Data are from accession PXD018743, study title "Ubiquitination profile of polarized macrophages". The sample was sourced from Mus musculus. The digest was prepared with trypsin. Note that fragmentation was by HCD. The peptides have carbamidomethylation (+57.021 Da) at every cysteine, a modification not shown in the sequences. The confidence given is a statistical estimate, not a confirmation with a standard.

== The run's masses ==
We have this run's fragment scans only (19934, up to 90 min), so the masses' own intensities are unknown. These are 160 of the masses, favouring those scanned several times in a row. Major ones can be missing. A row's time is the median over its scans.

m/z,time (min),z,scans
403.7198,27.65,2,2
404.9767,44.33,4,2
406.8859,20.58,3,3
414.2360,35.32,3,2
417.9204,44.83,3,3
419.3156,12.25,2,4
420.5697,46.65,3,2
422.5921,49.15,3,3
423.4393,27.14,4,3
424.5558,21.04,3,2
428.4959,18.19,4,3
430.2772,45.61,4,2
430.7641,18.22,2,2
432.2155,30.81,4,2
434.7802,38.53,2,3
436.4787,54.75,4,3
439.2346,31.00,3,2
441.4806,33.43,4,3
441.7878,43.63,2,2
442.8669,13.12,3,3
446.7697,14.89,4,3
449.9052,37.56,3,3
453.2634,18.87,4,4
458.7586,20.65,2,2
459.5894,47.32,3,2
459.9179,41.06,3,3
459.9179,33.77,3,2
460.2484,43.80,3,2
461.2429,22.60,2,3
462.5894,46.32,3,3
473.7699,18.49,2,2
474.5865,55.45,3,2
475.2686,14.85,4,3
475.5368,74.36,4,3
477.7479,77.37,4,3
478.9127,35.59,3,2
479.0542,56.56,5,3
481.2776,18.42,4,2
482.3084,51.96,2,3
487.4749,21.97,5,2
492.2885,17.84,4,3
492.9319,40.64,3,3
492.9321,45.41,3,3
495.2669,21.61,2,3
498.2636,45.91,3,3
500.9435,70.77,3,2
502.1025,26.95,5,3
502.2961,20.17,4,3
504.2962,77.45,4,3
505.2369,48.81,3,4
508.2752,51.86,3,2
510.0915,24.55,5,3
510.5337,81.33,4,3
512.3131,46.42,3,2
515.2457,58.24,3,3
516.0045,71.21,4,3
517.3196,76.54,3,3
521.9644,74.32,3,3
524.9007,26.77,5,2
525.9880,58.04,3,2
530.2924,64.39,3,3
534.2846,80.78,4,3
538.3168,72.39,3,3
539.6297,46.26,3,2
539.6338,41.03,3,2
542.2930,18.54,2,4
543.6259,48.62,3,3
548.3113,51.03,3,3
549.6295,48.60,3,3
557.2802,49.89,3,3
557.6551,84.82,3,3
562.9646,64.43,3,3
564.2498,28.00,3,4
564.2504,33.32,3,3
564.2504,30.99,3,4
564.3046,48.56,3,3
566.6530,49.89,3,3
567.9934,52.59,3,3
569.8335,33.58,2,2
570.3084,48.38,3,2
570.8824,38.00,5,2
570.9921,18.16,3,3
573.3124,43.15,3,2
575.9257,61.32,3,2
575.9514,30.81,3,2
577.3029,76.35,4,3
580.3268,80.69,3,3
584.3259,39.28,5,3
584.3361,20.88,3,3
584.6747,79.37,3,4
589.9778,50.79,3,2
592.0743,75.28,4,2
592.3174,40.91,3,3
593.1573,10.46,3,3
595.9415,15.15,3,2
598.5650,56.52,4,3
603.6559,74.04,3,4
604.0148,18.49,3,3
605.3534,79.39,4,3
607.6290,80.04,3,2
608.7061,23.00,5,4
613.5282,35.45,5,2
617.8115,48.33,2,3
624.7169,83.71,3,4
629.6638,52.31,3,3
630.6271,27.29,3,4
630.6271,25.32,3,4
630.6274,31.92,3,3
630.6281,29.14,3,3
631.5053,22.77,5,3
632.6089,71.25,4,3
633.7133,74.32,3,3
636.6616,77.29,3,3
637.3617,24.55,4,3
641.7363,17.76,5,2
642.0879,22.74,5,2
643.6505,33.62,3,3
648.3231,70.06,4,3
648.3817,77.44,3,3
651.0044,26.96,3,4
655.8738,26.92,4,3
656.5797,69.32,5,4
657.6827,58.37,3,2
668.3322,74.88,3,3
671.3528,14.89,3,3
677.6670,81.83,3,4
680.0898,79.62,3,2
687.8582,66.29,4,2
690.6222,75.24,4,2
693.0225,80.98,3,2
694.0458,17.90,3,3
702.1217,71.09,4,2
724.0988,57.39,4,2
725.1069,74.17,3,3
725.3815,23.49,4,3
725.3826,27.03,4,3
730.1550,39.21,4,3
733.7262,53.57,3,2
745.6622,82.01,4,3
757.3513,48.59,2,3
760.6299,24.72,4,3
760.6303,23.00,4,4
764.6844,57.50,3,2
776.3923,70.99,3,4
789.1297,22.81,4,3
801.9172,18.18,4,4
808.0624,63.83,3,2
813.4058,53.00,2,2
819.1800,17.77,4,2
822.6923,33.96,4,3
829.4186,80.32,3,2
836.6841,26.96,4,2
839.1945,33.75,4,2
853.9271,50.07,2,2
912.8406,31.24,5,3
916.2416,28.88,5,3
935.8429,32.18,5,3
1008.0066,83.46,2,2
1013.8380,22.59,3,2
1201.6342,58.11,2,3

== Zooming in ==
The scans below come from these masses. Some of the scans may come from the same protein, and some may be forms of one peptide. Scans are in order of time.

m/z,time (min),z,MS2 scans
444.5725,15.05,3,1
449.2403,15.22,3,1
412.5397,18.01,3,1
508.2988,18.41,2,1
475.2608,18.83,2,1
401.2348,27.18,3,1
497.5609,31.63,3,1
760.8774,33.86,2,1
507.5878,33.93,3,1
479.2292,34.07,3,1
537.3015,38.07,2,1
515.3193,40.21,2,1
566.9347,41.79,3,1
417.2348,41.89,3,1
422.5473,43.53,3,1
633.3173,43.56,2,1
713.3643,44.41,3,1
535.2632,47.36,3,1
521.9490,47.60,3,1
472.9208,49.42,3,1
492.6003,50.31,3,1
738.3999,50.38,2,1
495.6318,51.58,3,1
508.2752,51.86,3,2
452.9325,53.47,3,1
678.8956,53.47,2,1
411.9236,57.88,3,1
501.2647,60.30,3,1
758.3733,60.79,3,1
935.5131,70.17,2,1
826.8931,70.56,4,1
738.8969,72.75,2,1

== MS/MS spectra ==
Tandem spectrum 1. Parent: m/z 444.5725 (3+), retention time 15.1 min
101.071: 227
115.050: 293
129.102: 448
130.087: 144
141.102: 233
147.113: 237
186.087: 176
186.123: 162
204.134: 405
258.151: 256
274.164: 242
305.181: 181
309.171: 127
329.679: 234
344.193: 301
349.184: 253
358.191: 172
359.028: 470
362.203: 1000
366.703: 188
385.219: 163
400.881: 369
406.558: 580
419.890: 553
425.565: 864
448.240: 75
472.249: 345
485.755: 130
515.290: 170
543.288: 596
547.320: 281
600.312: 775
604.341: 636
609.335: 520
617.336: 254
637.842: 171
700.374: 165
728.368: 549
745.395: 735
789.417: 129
Call: IRDSAGQK[GG]GTGK
Confidence: 0.99
Peak annotations: y1+ = 147.113 | y2+ = 204.134 | y3+ = 305.181 | y4+ = 362.203 | y5+ = 604.341 | y6++ = 366.703 | y7+ = 789.417 | b3+ = 385.219 | b4+ = 472.249 | b5+ = 543.288 | b6+ = 600.312 | b7+ = 728.368 | b8++ = 485.755 | y1-H2O+ = 129.102 | y1-NH3+ = 130.087 | y2-H2O+ = 186.123 | y4-H2O+ = 344.193 | y6-NH3++ = 358.191 | a5+ = 515.290 | a7+ = 700.374 | internal GQ = 186.087 | imm. Q = 101.071

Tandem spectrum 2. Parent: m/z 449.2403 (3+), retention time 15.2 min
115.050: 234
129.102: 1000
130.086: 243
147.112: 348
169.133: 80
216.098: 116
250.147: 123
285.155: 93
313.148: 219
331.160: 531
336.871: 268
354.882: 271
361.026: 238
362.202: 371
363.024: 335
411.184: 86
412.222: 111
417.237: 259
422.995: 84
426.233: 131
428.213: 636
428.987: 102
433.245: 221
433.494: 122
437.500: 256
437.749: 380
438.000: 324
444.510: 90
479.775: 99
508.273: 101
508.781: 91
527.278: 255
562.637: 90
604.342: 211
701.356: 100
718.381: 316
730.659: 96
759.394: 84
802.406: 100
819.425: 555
Call: KSDPVTNK[GG]SQK
Confidence: 0.99
Peak annotations: y1+ = 147.112 | y3+ = 362.202 | y4+ = 604.342 | y5+ = 718.381 | y6+ = 819.425 | y8++ = 508.273 | b3+ = 331.160 | b4+ = 428.213 | b5+ = 527.278 | y1-H2O+ = 129.102 | y1-NH3+ = 130.086 | y5-NH3+ = 701.356 | y6-NH3+ = 802.406 | b3-H2O+ = 313.148 | b4-NH3+ = 411.184 | internal TN = 216.098

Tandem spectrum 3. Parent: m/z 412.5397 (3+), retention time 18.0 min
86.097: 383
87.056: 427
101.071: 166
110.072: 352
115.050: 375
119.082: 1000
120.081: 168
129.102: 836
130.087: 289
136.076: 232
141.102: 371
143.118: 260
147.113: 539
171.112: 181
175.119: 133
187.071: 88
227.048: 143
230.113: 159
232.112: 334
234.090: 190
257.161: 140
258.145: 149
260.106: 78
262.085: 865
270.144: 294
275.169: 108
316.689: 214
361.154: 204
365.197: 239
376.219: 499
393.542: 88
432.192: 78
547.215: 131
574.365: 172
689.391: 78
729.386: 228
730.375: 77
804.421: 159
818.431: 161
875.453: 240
Call: TCVADAK[GG]TQK
Confidence: 0.99
Peak annotations: y1+ = 147.113 | y2+ = 275.169 | y3+ = 376.219 | y5+ = 689.391 | y6+ = 804.421 | y7+ = 875.453 | b2+ = 262.085 | b3+ = 361.154 | b4+ = 432.192 | b5+ = 547.215 | y1-H2O+ = 129.102 | y1-NH3+ = 130.087 | y2-H2O+ = 257.161 | y2-NH3+ = 258.145 | a2+ = 234.090 | imm. Q = 101.071

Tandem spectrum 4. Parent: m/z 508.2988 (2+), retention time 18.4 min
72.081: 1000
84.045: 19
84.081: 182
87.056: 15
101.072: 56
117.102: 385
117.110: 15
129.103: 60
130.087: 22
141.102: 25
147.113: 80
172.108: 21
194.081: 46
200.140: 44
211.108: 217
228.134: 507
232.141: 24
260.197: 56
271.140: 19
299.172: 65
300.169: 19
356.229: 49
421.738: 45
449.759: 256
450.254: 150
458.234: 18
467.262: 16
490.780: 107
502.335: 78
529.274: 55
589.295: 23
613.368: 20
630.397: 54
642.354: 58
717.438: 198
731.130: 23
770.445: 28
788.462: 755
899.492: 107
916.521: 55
Call: VQASQK[GG]LK
Confidence: 0.99
Peak annotations: y1+ = 147.113 | y2+ = 260.197 | y3+ = 502.335 | y4+ = 630.397 | y5+ = 717.438 | y6+ = 788.462 | y7+ = 916.521 | b2+ = 228.134 | b3+ = 299.172 | y1-H2O+ = 129.103 | y1-NH3+ = 130.087 | y4-NH3+ = 613.368 | y6-H2O+ = 770.445 | y7-NH3+ = 899.492 | y7-H2O++ = 449.759 | y7-NH3++ = 450.254 | b2-NH3+ = 211.108 | a2+ = 200.140 | internal K[GG]L = 356.229 | internal SQK[GG] = 458.234 | internal ASQK[GG] = 529.274 | imm. V = 72.081 | imm. Q-NH3 = 84.045 | imm. K-NH3 = 84.081 | imm. Q = 101.072

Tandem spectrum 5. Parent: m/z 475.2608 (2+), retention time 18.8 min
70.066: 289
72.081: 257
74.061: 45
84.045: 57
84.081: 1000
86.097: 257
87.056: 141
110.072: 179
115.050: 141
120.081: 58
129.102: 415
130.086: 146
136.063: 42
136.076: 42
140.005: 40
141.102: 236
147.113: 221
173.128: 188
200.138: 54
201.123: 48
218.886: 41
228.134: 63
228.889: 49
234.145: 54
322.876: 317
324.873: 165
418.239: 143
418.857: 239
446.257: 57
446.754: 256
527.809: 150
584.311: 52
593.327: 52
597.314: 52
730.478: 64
Call: unassigned

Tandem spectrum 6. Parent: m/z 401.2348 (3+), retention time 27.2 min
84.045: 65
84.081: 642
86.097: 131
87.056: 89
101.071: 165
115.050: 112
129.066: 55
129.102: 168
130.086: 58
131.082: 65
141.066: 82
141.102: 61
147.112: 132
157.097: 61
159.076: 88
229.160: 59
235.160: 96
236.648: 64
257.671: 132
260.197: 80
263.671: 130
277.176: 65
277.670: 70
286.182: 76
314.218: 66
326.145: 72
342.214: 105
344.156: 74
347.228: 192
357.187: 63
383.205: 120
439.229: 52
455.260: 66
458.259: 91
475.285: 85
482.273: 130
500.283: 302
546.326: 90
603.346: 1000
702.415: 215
Call: GTK[GG]VVGAQSLK
Confidence: 0.99
Peak annotations: y1+ = 147.112 | y2+ = 260.197 | y3+ = 347.228 | y4+ = 475.285 | y5+ = 546.326 | y6+ = 603.346 | y7+ = 702.415 | b2+ = 159.076 | b4+ = 500.283 | y1-H2O+ = 129.102 | y1-NH3+ = 130.086 | y4-NH3+ = 458.259 | b2-H2O+ = 141.066 | b3-H2O+ = 383.205 | b4-H2O+ = 482.273 | a2+ = 131.082 | internal GA = 129.066 | internal VG = 157.097 | internal K[GG]V-CO = 314.218 | internal K[GG]V = 342.214 | internal GAQS = 344.156 | imm. Q-NH3 = 84.045 | imm. K-NH3 = 84.081 | imm. L/I = 86.097 | imm. Q = 101.071

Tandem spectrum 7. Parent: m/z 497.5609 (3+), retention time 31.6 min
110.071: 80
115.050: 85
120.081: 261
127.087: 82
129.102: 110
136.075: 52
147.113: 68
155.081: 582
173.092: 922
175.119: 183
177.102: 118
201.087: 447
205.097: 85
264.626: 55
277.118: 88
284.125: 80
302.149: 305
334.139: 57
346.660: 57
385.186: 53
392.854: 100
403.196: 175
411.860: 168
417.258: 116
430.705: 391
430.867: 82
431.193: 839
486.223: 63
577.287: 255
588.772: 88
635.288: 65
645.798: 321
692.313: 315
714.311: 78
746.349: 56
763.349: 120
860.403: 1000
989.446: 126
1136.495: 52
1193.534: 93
Call: AEPGFEPADCK[GG]R
Confidence: 0.99
Peak annotations: y1+ = 175.119 | y2+ = 417.258 | y3+ = 577.287 | y4+ = 692.313 | y4++ = 346.660 | y5+ = 763.349 | y6+ = 860.403 | y6++ = 430.705 | y7+ = 989.446 | y9+ = 1193.534 | y10++ = 645.798 | y10+++ = 430.867 | b2+ = 201.087 | y7-H2O++ = 486.223 | a2+ = 173.092 | internal PG-CO = 127.087 | internal PG = 155.081 | internal GF-CO = 177.102 | internal GF = 205.097 | internal FE = 277.118 | internal EPG = 284.125 | internal PGF = 302.149 | internal GFE = 334.139 | internal EPGF = 431.193 | imm. F = 120.081

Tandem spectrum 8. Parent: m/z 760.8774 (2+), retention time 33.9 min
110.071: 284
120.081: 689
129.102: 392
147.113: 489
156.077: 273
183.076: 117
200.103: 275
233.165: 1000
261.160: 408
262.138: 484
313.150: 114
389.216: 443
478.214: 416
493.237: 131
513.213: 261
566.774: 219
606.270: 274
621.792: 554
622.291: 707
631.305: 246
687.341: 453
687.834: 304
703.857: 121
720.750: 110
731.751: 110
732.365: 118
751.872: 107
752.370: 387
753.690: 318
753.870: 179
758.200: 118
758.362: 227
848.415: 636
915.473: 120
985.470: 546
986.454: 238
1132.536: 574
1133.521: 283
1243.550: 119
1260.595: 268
Call: FLQFHK[GG]QSEDK
Confidence: 0.99
Peak annotations: y1+ = 147.113 | y2+ = 262.138 | y4+ = 478.214 | y5+ = 606.270 | y6+ = 848.415 | y7+ = 985.470 | y7++ = 493.237 | y8+ = 1132.536 | y8++ = 566.774 | y9+ = 1260.595 | y10++ = 687.341 | b2+ = 261.160 | b3+ = 389.216 | b6+ = 915.473 | b10++ = 687.834 | y1-H2O+ = 129.102 | y9-NH3+ = 1243.550 | y9-NH3++ = 622.291 | b9-NH3++ = 621.792 | a2+ = 233.165 | prec-H2O++ = 751.872 | prec-NH3++ = 752.370 | imm. H = 110.071 | imm. F = 120.081

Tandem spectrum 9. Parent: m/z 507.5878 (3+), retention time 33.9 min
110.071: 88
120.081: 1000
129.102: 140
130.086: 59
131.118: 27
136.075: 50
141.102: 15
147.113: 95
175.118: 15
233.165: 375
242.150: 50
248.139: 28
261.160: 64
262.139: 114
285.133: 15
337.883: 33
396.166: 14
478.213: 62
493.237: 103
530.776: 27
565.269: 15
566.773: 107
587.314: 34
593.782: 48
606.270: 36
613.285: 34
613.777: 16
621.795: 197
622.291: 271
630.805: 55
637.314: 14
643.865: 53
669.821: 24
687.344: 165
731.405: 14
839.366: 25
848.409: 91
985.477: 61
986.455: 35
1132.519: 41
Same neutral mass as scan 8, at another charge and at about the same time. Shared peaks include scan 8's y2+, y4+, y5+, y6+, y7+, y7++, y8++ and y10++.
Call: FLQFHK[GG]QSEDK
Confidence: 0.99
Peak annotations: y1+ = 147.113 | y2+ = 262.139 | y4+ = 478.213 | y5+ = 606.270 | y6+ = 848.409 | y7+ = 985.477 | y7++ = 493.237 | y8++ = 566.773 | y9++ = 630.805 | y10++ = 687.344 | b2+ = 261.160 | y1-H2O+ = 129.102 | y1-NH3+ = 130.086 | y9-NH3++ = 622.291 | b9-NH3++ = 621.795 | a2+ = 233.165 | internal LQ = 242.150 | internal FH = 285.133 | imm. H = 110.071 | imm. F = 120.081

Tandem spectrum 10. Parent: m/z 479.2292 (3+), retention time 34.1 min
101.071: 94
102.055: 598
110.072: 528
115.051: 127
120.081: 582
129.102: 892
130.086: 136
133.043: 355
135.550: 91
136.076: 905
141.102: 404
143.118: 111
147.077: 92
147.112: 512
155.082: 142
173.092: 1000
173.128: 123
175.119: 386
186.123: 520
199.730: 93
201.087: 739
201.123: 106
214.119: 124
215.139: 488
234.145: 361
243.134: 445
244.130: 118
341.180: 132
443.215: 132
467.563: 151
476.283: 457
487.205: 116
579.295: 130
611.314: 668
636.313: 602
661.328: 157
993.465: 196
Call: AELEEDICK[GG]SK
Confidence: 0.99
Peak annotations: y1+ = 147.112 | y2+ = 234.145 | y3+ = 476.283 | y4+ = 636.313 | y7+ = 993.465 | b2+ = 201.087 | b4+ = 443.215 | y1-H2O+ = 129.102 | y1-NH3+ = 130.086 | a2+ = 173.092 | internal LEED = 487.205 | imm. E = 102.055 | imm. C(cam) = 133.043

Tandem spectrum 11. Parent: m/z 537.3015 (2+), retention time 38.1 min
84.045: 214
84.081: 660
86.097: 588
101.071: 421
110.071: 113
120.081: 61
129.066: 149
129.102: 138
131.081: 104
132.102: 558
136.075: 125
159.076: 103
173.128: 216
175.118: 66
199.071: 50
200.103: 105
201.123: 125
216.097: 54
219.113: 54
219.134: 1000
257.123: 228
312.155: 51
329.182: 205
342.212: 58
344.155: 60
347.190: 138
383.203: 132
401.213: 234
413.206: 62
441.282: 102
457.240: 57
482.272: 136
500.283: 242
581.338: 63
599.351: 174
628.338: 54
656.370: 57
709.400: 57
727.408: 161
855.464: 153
Against scan 6, this peptide measures about 128.09 Da lighter. The peaks in common include scan 6's b2+ and b4+. Moved by the same mass: that scan's y2+ to 132.102 (y1+ here), y3+ to 219.134 (y2+ here), y4+ to 347.190 (y3+ here).
Call: GTK[GG]VVGAQSL
Confidence: 0.99
Peak annotations: y1+ = 132.102 | y2+ = 219.134 | y3+ = 347.190 | b2+ = 159.076 | b3+ = 401.213 | b4+ = 500.283 | b5+ = 599.351 | b6+ = 656.370 | b7+ = 727.408 | b8+ = 855.464 | y2-H2O+ = 201.123 | y3-H2O+ = 329.182 | y5-H2O+ = 457.240 | b3-H2O+ = 383.203 | b4-H2O+ = 482.272 | b5-H2O+ = 581.338 | b7-H2O+ = 709.400 | a2+ = 131.081 | internal GA = 129.066 | internal AQ = 200.103 | internal QS = 216.097 | internal GAQ = 257.123 | internal K[GG]V = 342.212 | internal GAQS = 344.155 | internal K[GG]VV = 441.282 | imm. Q-NH3 = 84.045 | imm. L/I = 86.097 | imm. Q = 101.071

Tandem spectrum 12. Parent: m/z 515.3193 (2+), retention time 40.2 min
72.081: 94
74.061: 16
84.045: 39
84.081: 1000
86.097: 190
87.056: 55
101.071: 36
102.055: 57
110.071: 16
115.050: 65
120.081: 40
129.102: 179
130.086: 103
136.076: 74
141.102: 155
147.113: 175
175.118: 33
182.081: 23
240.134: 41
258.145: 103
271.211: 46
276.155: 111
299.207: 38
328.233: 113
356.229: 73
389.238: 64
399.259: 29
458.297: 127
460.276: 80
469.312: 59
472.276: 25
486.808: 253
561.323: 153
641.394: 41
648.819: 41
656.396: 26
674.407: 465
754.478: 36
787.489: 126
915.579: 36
Call: K[GG]LLTALEK
Confidence: 0.80
Alternative assignments: K[GG]IITALEK (0.15)
Peak annotations for the first candidate: y1+ = 147.113 | y2+ = 276.155 | y3+ = 389.238 | y4+ = 460.276 | y5+ = 561.323 | y6+ = 674.407 | y7+ = 787.489 | b2+ = 356.229 | b3+ = 469.312 | b5+ = 641.394 | b6+ = 754.478 | y1-H2O+ = 129.102 | y1-NH3+ = 130.086 | y2-H2O+ = 258.145 | y6-H2O+ = 656.396 | a2+ = 328.233 | internal LLTA = 399.259 | imm. T = 74.061 | imm. E-H2O = 84.045 | imm. K-NH3 = 84.081 | imm. L/I = 86.097 | imm. E = 102.055

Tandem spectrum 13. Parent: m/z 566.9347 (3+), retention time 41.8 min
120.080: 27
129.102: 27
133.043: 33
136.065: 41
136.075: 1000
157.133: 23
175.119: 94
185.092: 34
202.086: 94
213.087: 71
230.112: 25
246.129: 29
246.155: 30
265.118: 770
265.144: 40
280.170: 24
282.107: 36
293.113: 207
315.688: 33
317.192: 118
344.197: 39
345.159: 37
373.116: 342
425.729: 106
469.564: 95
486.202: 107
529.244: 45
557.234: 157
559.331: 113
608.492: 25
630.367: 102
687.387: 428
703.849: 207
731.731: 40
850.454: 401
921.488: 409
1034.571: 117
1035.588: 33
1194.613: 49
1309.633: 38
Call: YEPDCLAYGAK[GG]AAR
Confidence: 0.99
Peak annotations: y1+ = 175.119 | y2+ = 246.155 | y3+ = 317.192 | y4+ = 559.331 | y4++ = 280.170 | y5+ = 630.367 | y5++ = 315.688 | y6+ = 687.387 | y6++ = 344.197 | y7+ = 850.454 | y7++ = 425.729 | y8+ = 921.488 | y9+ = 1034.571 | y10+ = 1194.613 | y11+ = 1309.633 | y12++ = 703.849 | y12+++ = 469.564 | b2+ = 293.113 | a2+ = 265.118 | internal PD-CO = 185.092 | internal PD = 213.087 | internal CLA = 345.159 | internal PDC = 373.116 | internal PDCL = 486.202 | imm. C(cam) = 133.043 | imm. Y = 136.075

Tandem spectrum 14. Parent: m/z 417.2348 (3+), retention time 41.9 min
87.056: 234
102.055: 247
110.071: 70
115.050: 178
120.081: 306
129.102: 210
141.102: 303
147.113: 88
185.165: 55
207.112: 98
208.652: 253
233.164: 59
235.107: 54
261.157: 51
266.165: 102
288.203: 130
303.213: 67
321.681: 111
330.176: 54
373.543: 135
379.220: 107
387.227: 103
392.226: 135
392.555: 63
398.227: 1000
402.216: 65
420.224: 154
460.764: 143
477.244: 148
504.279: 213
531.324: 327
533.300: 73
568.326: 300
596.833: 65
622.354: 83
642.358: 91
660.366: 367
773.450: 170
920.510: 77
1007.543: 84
Call: K[GG]SFLEDIRK
Confidence: 0.99
Peak annotations: y1+ = 147.113 | y2+ = 303.213 | y3++ = 208.652 | y4+ = 531.324 | y4++ = 266.165 | y5+ = 660.366 | y6+ = 773.450 | y6++ = 387.227 | y7+ = 920.510 | y7++ = 460.764 | y8+ = 1007.543 | y8++ = 504.279 | b2+ = 330.176 | b3+ = 477.244 | y1-H2O+ = 129.102 | y5-H2O+ = 642.358 | y5-H2O++ = 321.681 | internal SF-CO = 207.112 | internal FL-CO = 233.164 | internal SF = 235.107 | internal FL = 261.157 | imm. E = 102.055 | imm. F = 120.081

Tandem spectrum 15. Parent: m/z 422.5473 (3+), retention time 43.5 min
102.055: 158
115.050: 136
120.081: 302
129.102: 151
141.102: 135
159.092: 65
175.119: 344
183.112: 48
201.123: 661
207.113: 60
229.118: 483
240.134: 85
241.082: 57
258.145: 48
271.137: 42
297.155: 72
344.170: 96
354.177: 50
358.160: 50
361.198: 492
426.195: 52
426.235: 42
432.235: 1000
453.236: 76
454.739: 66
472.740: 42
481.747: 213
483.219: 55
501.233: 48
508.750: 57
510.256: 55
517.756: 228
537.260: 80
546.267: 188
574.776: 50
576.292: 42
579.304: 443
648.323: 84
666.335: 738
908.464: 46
Call: VEEK[GG]SFAWR
Confidence: 0.99
Peak annotations: y1+ = 175.119 | y2+ = 361.198 | y3+ = 432.235 | y4+ = 579.304 | y5+ = 666.335 | y6+ = 908.464 | y6++ = 454.739 | b2+ = 229.118 | b3+ = 358.160 | b5++ = 344.170 | b8++ = 546.267 | y5-H2O+ = 648.323 | y7-H2O++ = 510.256 | y8-H2O++ = 574.776 | b8-H2O++ = 537.260 | a2+ = 201.123 | internal EEK[GG]-H2O = 483.219 | internal EEK[GG] = 501.233 | imm. E = 102.055 | imm. F = 120.081 | imm. W = 159.092

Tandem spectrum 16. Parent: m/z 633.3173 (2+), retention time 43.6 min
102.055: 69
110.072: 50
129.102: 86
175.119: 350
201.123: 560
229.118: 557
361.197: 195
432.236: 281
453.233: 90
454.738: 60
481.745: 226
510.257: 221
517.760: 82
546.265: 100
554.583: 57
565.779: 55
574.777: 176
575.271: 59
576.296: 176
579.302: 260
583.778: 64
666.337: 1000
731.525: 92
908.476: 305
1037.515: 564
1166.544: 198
The same neutral mass as scan 15, in a different charge state and at about the same time. Shared peaks include scan 15's b8++, y1+, y2+, y3+, y4+, y5+, y6+ and y6++.
Call: VEEK[GG]SFAWR
Confidence: 0.99
Peak annotations: y1+ = 175.119 | y2+ = 361.197 | y3+ = 432.236 | y4+ = 579.302 | y5+ = 666.337 | y6+ = 908.476 | y6++ = 454.738 | y7+ = 1037.515 | y8+ = 1166.544 | y8++ = 583.778 | b2+ = 229.118 | b8++ = 546.265 | y7-H2O++ = 510.257 | y8-H2O++ = 574.777 | y8-NH3++ = 575.271 | a2+ = 201.123 | imm. E = 102.055

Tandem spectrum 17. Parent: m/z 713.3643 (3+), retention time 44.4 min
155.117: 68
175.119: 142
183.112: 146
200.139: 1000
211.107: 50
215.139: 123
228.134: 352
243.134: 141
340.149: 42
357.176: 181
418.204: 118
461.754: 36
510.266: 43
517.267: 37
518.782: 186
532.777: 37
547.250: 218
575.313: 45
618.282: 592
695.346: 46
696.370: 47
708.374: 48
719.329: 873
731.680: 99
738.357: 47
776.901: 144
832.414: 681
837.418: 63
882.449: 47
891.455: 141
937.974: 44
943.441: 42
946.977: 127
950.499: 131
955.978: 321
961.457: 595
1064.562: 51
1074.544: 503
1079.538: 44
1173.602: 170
Call: NLETQHK[GG]VLELTAENER
Confidence: 0.99
Peak annotations: y1+ = 175.119 | y3+ = 418.204 | y4+ = 547.250 | y5+ = 618.282 | y6+ = 719.329 | y7+ = 832.414 | y8+ = 961.457 | y9+ = 1074.544 | y10+ = 1173.602 | y11++ = 708.374 | y12++ = 776.901 | y14++ = 891.455 | y15++ = 955.978 | b2+ = 228.134 | b3+ = 357.176 | b8++ = 532.777 | y8-H2O+ = 943.441 | y14-H2O++ = 882.449 | y15-H2O++ = 946.977 | b2-NH3+ = 211.107 | b3-NH3+ = 340.149 | a2+ = 200.139 | internal LT = 215.139 | internal LE = 243.134

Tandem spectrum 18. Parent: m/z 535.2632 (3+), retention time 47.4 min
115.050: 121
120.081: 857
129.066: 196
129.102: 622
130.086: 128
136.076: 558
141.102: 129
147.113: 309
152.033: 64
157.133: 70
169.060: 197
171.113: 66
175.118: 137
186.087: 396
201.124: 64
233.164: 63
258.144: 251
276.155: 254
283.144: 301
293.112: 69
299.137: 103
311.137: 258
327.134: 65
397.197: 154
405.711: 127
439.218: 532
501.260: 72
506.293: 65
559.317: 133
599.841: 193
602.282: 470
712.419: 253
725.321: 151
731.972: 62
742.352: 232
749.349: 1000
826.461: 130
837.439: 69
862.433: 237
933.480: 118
Call: GQEK[GG]NALFYYEK
Confidence: 0.99
Peak annotations: y1+ = 147.113 | y2+ = 276.155 | y3+ = 439.218 | y4+ = 602.282 | y5+ = 749.349 | y6+ = 862.433 | b2+ = 186.087 | b6+ = 742.352 | y1-H2O+ = 129.102 | y1-NH3+ = 130.086 | y2-H2O+ = 258.144 | b2-NH3+ = 169.060 | b6-NH3+ = 725.321 | internal FY-CO = 283.144 | internal YE = 293.112 | internal YY-CO = 299.137 | internal FY = 311.137 | internal YY = 327.134 | imm. F = 120.081 | imm. Y = 136.076

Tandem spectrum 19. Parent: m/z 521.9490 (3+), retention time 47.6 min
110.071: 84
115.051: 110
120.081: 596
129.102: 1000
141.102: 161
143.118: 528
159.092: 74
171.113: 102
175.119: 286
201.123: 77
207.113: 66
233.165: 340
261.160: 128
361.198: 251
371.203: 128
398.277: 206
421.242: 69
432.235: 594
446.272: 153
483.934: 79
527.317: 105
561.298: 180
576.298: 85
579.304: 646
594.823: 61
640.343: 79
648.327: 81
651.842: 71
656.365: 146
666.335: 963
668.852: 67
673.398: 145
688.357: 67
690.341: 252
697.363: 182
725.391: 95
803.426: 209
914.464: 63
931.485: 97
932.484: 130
Relative to scan 15, this peptide measures about 298.21 Da heavier. The peaks in common include that scan's y1+, y2+, y3+, y4+ and y5+. Moved by the same mass: scan 15's b2+ to 527.317 (b5+ here), b3+ to 656.365 (b6+ here).
Call: GLKVEEK[GG]SFAWR
Confidence: 0.99
Peak annotations: y1+ = 175.119 | y2+ = 361.198 | y3+ = 432.235 | y4+ = 579.304 | y5+ = 666.335 | y10++ = 697.363 | b2+ = 171.113 | b4+ = 398.277 | b5+ = 527.317 | b6+ = 656.365 | y5-H2O+ = 648.327 | y10-H2O++ = 688.357 | b3-H2O++ = 141.102 | a2+ = 143.118 | imm. F = 120.081 | imm. W = 159.092

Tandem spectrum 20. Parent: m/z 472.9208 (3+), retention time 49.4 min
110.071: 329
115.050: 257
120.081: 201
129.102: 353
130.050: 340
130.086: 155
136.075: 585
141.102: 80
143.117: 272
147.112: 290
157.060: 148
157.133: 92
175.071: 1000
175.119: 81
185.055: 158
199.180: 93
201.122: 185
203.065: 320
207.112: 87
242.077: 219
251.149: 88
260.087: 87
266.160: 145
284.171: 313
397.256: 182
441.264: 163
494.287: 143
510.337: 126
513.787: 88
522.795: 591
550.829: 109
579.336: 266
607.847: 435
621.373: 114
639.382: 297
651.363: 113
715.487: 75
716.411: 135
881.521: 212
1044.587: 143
Call: DSGLYK[GG]ELLHK
Confidence: 0.99
Peak annotations: y1+ = 147.112 | y2+ = 284.171 | y3+ = 397.256 | y4+ = 510.337 | y5+ = 639.382 | y6+ = 881.521 | y6++ = 441.264 | y7+ = 1044.587 | y7++ = 522.795 | y8++ = 579.336 | y9++ = 607.847 | y10++ = 651.363 | b2+ = 203.065 | b3+ = 260.087 | y1-H2O+ = 129.102 | y1-NH3+ = 130.086 | y2-H2O+ = 266.160 | y5-H2O+ = 621.373 | y7-H2O++ = 513.787 | b2-H2O+ = 185.055 | b3-H2O+ = 242.077 | a2+ = 175.071 | internal LH = 251.149 | imm. H = 110.071 | imm. Y = 136.075

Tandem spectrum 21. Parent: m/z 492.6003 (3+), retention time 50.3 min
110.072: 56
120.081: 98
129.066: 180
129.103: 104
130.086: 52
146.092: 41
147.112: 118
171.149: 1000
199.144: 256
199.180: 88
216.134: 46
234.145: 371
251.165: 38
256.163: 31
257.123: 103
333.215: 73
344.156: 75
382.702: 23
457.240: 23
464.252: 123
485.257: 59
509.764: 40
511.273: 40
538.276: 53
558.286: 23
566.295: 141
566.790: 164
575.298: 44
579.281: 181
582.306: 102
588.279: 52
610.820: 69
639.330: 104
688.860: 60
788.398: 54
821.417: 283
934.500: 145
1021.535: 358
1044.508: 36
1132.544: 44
Call: VVGAQSLK[GG]DMVSK
Confidence: 0.99
Peak annotations: y1+ = 147.112 | y2+ = 234.145 | y3+ = 333.215 | y4+ = 464.252 | y5+ = 579.281 | y6+ = 821.417 | y7+ = 934.500 | y8+ = 1021.535 | y8++ = 511.273 | y9++ = 575.298 | y10++ = 610.820 | y11++ = 639.330 | y12++ = 688.860 | b2+ = 199.144 | b3+ = 256.163 | y1-H2O+ = 129.103 | y1-NH3+ = 130.086 | y2-H2O+ = 216.134 | y9-H2O++ = 566.295 | y9-NH3++ = 566.790 | a2+ = 171.149 | internal GA = 129.066 | internal GAQ = 257.123 | internal GAQS = 344.156 | internal SLK[GG]D = 558.286 | internal K[GG]DMV = 588.279

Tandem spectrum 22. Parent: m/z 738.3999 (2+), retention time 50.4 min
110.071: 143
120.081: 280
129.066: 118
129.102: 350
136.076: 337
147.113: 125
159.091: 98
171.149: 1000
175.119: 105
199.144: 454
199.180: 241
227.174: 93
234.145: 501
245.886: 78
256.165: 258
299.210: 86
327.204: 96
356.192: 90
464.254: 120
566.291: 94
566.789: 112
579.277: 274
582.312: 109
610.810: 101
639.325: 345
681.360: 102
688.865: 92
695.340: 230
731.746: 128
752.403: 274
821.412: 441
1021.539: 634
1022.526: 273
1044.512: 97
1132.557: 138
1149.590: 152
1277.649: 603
Same neutral mass as scan 21, in a different charge state and at about the same time. Recurring here: that scan's y2+, y4+, y5+, y6+, y8+, y10++, y11++ and y12++.
Call: VVGAQSLK[GG]DMVSK
Confidence: 0.99
Peak annotations: y1+ = 147.113 | y2+ = 234.145 | y4+ = 464.254 | y5+ = 579.277 | y6+ = 821.412 | y8+ = 1021.539 | y9+ = 1149.590 | y10++ = 610.810 | y11+ = 1277.649 | y11++ = 639.325 | y12++ = 688.865 | b2+ = 199.144 | b3+ = 256.165 | b4+ = 327.204 | y1-H2O+ = 129.102 | y9-NH3+ = 1132.557 | y9-H2O++ = 566.291 | y9-NH3++ = 566.789 | a2+ = 171.149 | a4+ = 299.210 | internal GA = 129.066 | internal VGAQ = 356.192

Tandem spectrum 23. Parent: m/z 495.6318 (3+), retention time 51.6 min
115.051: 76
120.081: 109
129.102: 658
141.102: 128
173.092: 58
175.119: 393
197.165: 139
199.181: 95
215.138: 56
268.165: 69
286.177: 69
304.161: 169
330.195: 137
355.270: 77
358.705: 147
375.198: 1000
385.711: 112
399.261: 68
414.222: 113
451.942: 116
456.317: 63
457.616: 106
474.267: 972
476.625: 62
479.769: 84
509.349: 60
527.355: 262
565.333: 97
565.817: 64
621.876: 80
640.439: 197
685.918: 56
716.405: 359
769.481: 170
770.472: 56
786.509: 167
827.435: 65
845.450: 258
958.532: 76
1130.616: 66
Call: KLLTALEK[GG]VAER
Confidence: 0.99
Peak annotations: y1+ = 175.119 | y2+ = 304.161 | y3+ = 375.198 | y4+ = 474.267 | y5+ = 716.405 | y5++ = 358.705 | y6+ = 845.450 | y7+ = 958.532 | y7++ = 479.769 | y9+ = 1130.616 | y9++ = 565.817 | b3+ = 355.270 | b4+ = 456.317 | b5+ = 527.355 | b6+ = 640.439 | b7+ = 769.481 | y6-H2O+ = 827.435 | y6-H2O++ = 414.222 | b5-H2O+ = 509.349 | internal TA = 173.092 | internal LT = 215.138 | internal LTA-H2O = 268.165 | internal LTA = 286.177 | internal LLTA = 399.261

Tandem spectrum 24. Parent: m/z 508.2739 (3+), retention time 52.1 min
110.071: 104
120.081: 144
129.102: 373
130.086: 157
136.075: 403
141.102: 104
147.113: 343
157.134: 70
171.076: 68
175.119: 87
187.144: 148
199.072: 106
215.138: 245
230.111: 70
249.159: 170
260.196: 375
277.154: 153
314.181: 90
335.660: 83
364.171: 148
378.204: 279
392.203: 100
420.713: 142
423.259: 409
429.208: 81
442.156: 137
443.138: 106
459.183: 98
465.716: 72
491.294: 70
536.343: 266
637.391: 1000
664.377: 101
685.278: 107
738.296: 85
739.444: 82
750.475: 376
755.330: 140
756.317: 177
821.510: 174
Call: QSEDK[GG]AITLYLK
Confidence: 0.99
Peak annotations: y1+ = 147.113 | y2+ = 260.196 | y3+ = 423.259 | y4+ = 536.343 | y5+ = 637.391 | y6+ = 750.475 | y7+ = 821.510 | y1-H2O+ = 129.102 | y1-NH3+ = 130.086 | b2-NH3+ = 199.072 | b4-H2O+ = 442.156 | b4-NH3+ = 443.138 | b5-NH3+ = 685.278 | b6-H2O+ = 755.330 | b6-NH3+ = 756.317 | internal IT-CO = 187.144 | internal IT = 215.138 | internal LY-CO = 249.159 | internal LY = 277.154 | internal K[GG]A = 314.181 | internal TLY = 378.204 | internal DK[GG]A = 429.208 | imm. Y = 136.075

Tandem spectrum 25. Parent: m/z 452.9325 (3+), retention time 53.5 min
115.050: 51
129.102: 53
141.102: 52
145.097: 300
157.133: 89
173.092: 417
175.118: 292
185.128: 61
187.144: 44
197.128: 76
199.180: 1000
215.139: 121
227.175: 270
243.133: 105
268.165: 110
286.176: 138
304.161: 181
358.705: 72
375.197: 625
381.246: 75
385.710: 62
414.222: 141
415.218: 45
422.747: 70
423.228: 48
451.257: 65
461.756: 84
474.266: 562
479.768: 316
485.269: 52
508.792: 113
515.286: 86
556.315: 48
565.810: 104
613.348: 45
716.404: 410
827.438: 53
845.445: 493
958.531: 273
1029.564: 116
Against scan 23, this peptide measures about 128.10 Da lighter. The peaks in common include scan 23's y3+, y4+, y5+, y5++, y6+, y7+, y7++ and y9++. Moved by the same mass: scan 23's b3+ to 227.175 (b2+ here).
Call: LLTALEK[GG]VAER
Confidence: 0.99
Peak annotations: y1+ = 175.118 | y2+ = 304.161 | y3+ = 375.197 | y4+ = 474.266 | y5+ = 716.404 | y5++ = 358.705 | y6+ = 845.445 | y6++ = 423.228 | y7+ = 958.531 | y7++ = 479.768 | y8+ = 1029.564 | y8++ = 515.286 | y9++ = 565.810 | b2+ = 227.175 | y6-H2O+ = 827.438 | y6-H2O++ = 414.222 | y10-H2O++ = 613.348 | b4-H2O+ = 381.246 | a2+ = 199.180 | internal TA-CO = 145.097 | internal AL-CO = 157.133 | internal TA = 173.092 | internal AL = 185.128 | internal LT-CO = 187.144 | internal LT-H2O = 197.128 | internal LT = 215.139 | internal LE = 243.133 | internal LTA-H2O = 268.165 | internal LTA = 286.176 | internal TALE = 415.218 | internal LEK[GG] = 485.269

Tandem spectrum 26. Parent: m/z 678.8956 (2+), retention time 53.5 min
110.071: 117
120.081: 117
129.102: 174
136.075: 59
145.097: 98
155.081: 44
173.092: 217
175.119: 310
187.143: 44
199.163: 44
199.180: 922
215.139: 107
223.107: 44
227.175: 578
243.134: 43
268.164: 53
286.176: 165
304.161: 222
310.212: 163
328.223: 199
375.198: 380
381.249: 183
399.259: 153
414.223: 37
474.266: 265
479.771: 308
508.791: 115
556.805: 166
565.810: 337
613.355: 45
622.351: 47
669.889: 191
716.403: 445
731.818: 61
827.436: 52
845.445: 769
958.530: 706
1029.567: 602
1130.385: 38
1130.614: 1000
Same neutral mass as scan 25, in a different charge state and at about the same time. Shared peaks include scan 25's y3+, y4+, y5+, y6+, y7+, y7++, y8+ and y9++.
Call: LLTALEK[GG]VAER
Confidence: 0.99
Peak annotations: y1+ = 175.119 | y2+ = 304.161 | y3+ = 375.198 | y4+ = 474.266 | y5+ = 716.403 | y6+ = 845.445 | y7+ = 958.530 | y7++ = 479.771 | y8+ = 1029.567 | y9+ = 1130.614 | y9++ = 565.810 | y10++ = 622.351 | b2+ = 227.175 | b3+ = 328.223 | b4+ = 399.259 | y6-H2O+ = 827.436 | y6-H2O++ = 414.223 | y9-H2O++ = 556.805 | b3-H2O+ = 310.212 | b4-H2O+ = 381.249 | a2+ = 199.180 | prec-H2O++ = 669.889 | internal TA-CO = 145.097 | internal TA-H2O = 155.081 | internal TA = 173.092 | internal LT-CO = 187.143 | internal LT = 215.139 | internal LE = 243.134 | internal LTA-H2O = 268.164 | internal LTA = 286.176

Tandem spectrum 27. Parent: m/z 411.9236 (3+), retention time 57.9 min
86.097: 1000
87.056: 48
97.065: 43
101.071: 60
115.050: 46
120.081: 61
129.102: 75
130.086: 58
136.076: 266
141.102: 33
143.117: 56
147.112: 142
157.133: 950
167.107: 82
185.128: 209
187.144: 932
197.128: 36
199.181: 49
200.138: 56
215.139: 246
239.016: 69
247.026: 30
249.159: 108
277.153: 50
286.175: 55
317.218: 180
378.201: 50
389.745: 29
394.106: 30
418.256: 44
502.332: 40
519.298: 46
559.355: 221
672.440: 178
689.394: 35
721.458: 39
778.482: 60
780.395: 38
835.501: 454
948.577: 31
Call: AITLYLK[GG]GLK
Confidence: 0.99
Peak annotations: y1+ = 147.112 | y3+ = 317.218 | y4+ = 559.355 | y5+ = 672.440 | y6+ = 835.501 | y6++ = 418.256 | y7+ = 948.577 | b2+ = 185.128 | b3+ = 286.175 | y1-H2O+ = 129.102 | y1-NH3+ = 130.086 | a2+ = 157.133 | internal IT-CO = 187.144 | internal IT-H2O = 197.128 | internal IT = 215.139 | internal LY-CO = 249.159 | internal LY = 277.153 | internal TLY = 378.201 | imm. L/I = 86.097 | imm. Y = 136.076

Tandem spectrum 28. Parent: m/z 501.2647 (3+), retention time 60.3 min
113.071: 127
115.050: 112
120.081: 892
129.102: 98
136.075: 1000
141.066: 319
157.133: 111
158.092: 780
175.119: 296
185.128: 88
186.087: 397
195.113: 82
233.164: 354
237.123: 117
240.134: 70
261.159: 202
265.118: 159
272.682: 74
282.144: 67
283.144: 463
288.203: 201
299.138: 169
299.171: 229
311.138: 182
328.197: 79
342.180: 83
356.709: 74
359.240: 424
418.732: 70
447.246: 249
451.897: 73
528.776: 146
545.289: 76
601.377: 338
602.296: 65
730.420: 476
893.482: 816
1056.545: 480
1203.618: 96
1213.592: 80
Call: NALFYYEK[GG]ALR
Confidence: 0.99
Peak annotations: y1+ = 175.119 | y2+ = 288.203 | y3+ = 359.240 | y4+ = 601.377 | y5+ = 730.420 | y6+ = 893.482 | y6++ = 447.246 | y7+ = 1056.545 | y7++ = 528.776 | y8+ = 1203.618 | b2+ = 186.087 | b3+ = 299.171 | y5-H2O++ = 356.709 | b3-NH3+ = 282.144 | a2+ = 158.092 | internal AL-CO = 157.133 | internal AL = 185.128 | internal LF-CO = 233.164 | internal LF = 261.159 | internal FY-CO = 283.144 | internal FY = 311.138 | imm. F = 120.081 | imm. Y = 136.075

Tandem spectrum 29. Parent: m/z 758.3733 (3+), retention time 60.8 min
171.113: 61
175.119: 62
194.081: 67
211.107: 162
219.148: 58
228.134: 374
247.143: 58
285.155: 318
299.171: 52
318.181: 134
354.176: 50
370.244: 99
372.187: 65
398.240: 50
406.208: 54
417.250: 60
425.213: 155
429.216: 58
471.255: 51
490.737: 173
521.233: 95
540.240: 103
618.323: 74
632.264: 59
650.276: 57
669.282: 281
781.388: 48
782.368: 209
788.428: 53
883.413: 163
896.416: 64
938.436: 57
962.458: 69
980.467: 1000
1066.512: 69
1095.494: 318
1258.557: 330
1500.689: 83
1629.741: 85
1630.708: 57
Call: VQGIFVEK[GG]YDPTIEDSYR
Confidence: 0.99
Peak annotations: y1+ = 175.119 | y3+ = 425.213 | y4+ = 540.240 | y5+ = 669.282 | y6+ = 782.368 | y7+ = 883.413 | y8+ = 980.467 | y8++ = 490.737 | y9+ = 1095.494 | y10+ = 1258.557 | y11+ = 1500.689 | y12+ = 1629.741 | y14++ = 938.436 | b2+ = 228.134 | b3+ = 285.155 | b4+ = 398.240 | y8-H2O+ = 962.458 | b2-NH3+ = 211.107 | a4+ = 370.244 | internal GI = 171.113 | internal FV-CO = 219.148 | internal FV = 247.143 | internal QGI = 299.171 | internal GIF = 318.181 | internal EK[GG]-H2O = 354.176 | internal EK[GG] = 372.187 | internal K[GG]Y = 406.208 | internal GIFV = 417.250 | internal VEK[GG] = 471.255 | internal K[GG]YD = 521.233 | internal FVEK[GG] = 618.323 | internal EK[GG]YD = 650.276

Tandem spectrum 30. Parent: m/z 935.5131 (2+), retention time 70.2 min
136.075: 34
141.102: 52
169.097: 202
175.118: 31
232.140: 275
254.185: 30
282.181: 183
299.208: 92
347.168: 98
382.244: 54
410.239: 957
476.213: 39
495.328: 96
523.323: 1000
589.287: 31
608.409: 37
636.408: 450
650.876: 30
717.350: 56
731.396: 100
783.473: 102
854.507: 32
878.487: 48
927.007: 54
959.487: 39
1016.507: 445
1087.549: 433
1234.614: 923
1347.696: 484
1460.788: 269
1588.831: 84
Call: unknown

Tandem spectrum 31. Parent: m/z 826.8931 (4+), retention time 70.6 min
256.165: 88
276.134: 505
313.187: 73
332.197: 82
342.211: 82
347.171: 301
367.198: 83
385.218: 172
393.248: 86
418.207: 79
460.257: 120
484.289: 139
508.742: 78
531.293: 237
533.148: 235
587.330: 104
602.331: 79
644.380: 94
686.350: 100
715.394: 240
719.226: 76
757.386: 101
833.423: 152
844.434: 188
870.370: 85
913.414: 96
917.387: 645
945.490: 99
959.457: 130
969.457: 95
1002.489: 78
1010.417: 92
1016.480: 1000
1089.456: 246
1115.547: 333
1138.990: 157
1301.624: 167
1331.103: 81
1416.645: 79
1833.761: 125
Call: AIFQAIAAK[GG]VGTGEPCCDWVGDEGAGHFVK
Confidence: 0.99
Peak annotations: y3+ = 393.248 | y5+ = 587.330 | y7+ = 715.394 | y8+ = 844.434 | y9+ = 959.457 | y10+ = 1016.480 | y10++ = 508.742 | y11+ = 1115.547 | y12+ = 1301.624 | y13+ = 1416.645 | y16+ = 1833.761 | y16++ = 917.387 | y18++ = 1010.417 | y20++ = 1089.456 | y21++ = 1138.990 | y24++ = 1331.103 | b3+ = 332.197 | b4+ = 460.257 | b5+ = 531.293 | b6+ = 644.380 | internal AIA = 256.165 | internal FQ = 276.134 | internal QAI = 313.187 | internal K[GG]V = 342.211 | internal FQA = 347.171 | internal AAK[GG] = 385.218 | internal AAK[GG]V = 484.289 | internal PCCD = 533.148 | internal PCCDW = 719.226

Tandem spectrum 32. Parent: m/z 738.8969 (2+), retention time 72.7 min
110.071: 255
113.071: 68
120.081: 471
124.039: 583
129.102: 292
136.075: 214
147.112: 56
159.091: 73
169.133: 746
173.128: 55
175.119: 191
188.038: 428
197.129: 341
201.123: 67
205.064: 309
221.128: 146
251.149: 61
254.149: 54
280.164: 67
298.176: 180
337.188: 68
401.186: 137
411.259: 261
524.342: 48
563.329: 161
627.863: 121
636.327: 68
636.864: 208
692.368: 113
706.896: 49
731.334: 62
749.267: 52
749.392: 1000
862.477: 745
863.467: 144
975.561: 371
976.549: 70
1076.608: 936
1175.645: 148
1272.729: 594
Call: GM[Oxidation]PVTLIGEAVFAR
Confidence: 0.99
Peak annotations: y1+ = 175.119 | y5+ = 563.329 | y6+ = 692.368 | y7+ = 749.392 | y8+ = 862.477 | y9+ = 975.561 | y10+ = 1076.608 | y12+ = 1272.729 | y12++ = 636.864 | b2+ = 205.064 | b4+ = 401.186 | y12-H2O++ = 627.863 | b4-CH4SO+ = 337.188 | prec-CH4SO++ = 706.896 | internal PV-CO = 169.133 | internal VT-CO = 173.128 | internal PV = 197.129 | internal VT = 201.123 | internal PVT-H2O = 280.164 | internal PVT = 298.176 | internal PVTL = 411.259 | internal PVTLI = 524.342 | imm. F = 120.081

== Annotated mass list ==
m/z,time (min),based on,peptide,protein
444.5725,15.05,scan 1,IRDSAGQK[GG]GTGK,Pgd
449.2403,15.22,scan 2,KSDPVTNK[GG]SQK,Rnf168
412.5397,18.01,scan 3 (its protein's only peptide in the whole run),TCVADAK[GG]TQK,Arhgap45 (rests on one peptide)
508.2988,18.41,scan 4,VQASQK[GG]LK,Pgd
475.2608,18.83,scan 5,unlabelled,-
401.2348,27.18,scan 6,GTK[GG]VVGAQSLK,Pgd
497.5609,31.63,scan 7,AEPGFEPADCK[GG]R,Cebpb
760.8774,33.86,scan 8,FLQFHK[GG]QSEDK,Ifit1
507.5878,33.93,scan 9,FLQFHK[GG]QSEDK,Ifit1
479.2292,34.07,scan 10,AELEEDICK[GG]SK,Rnf168
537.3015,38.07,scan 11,GTK[GG]VVGAQSL,Pgd
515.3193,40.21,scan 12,K[GG]LLTALEK (I or L uncertain),Ifit1 (or a close relative)
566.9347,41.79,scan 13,YEPDCLAYGAK[GG]AAR,Cebpb
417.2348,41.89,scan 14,K[GG]SFLEDIRK,Pgd
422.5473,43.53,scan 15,VEEK[GG]SFAWR,Ifit1
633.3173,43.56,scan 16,VEEK[GG]SFAWR,Ifit1
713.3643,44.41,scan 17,NLETQHK[GG]VLELTAENER,Cebpb
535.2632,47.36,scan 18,GQEK[GG]NALFYYEK,Ifit1
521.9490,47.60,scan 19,GLKVEEK[GG]SFAWR,Ifit1
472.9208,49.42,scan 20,DSGLYK[GG]ELLHK,Slc20a1
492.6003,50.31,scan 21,VVGAQSLK[GG]DMVSK,Pgd
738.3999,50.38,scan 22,VVGAQSLK[GG]DMVSK,Pgd
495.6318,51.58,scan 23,KLLTALEK[GG]VAER,Ifit1
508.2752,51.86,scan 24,QSEDK[GG]AITLYLK,Ifit1
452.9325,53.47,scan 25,LLTALEK[GG]VAER,Ifit1
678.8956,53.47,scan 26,LLTALEK[GG]VAER,Ifit1
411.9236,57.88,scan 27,AITLYLK[GG]GLK,Ifit1
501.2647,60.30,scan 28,NALFYYEK[GG]ALR,Ifit1
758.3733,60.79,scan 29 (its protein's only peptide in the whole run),VQGIFVEK[GG]YDPTIEDSYR,Rap1b (or a close relative) (rests on one peptide)
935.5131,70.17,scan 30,unlabelled,-
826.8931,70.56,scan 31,AIFQAIAAK[GG]VGTGEPCCDWVGDEGAGHFVK,Pgd
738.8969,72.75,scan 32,GM[Oxidation]PVTLIGEAVFAR,Pgd

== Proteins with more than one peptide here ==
- Scans 1, 4, 6, 11, 14, 21, 22, 31 and 32: 8 peptides of 6-phosphogluconate dehydrogenase, decarboxylating (Pgd, Q9DCD0). These scans cover residues 49-64, 155-184, 254-265, 275-288, 298-305 and 317-325 of its 483 residues.
- Scans 2 and 10: 2 peptides of E3 ubiquitin-protein ligase RNF168 (Rnf168, Q80XJ2). These scans cover residues 203-213 and 243-253 of its 565 residues.
- Scans 7, 13 and 17: 3 peptides of CCAAT/enhancer-binding protein beta (Cebpb, P28033). These scans cover residues 29-42, 134-145 and 247-263 of its 296 residues.
- Scans 8, 9, 12, 15, 16, 18, 19, 23, 24, 25, 26, 27 and 28: 10 peptides of Antiviral innate immune response effector IFIT1 (Ifit1, Q64282). These scans cover residues 376-417 and 440-454 of its 463 residues. 1 of the peptides could also come from a close relative.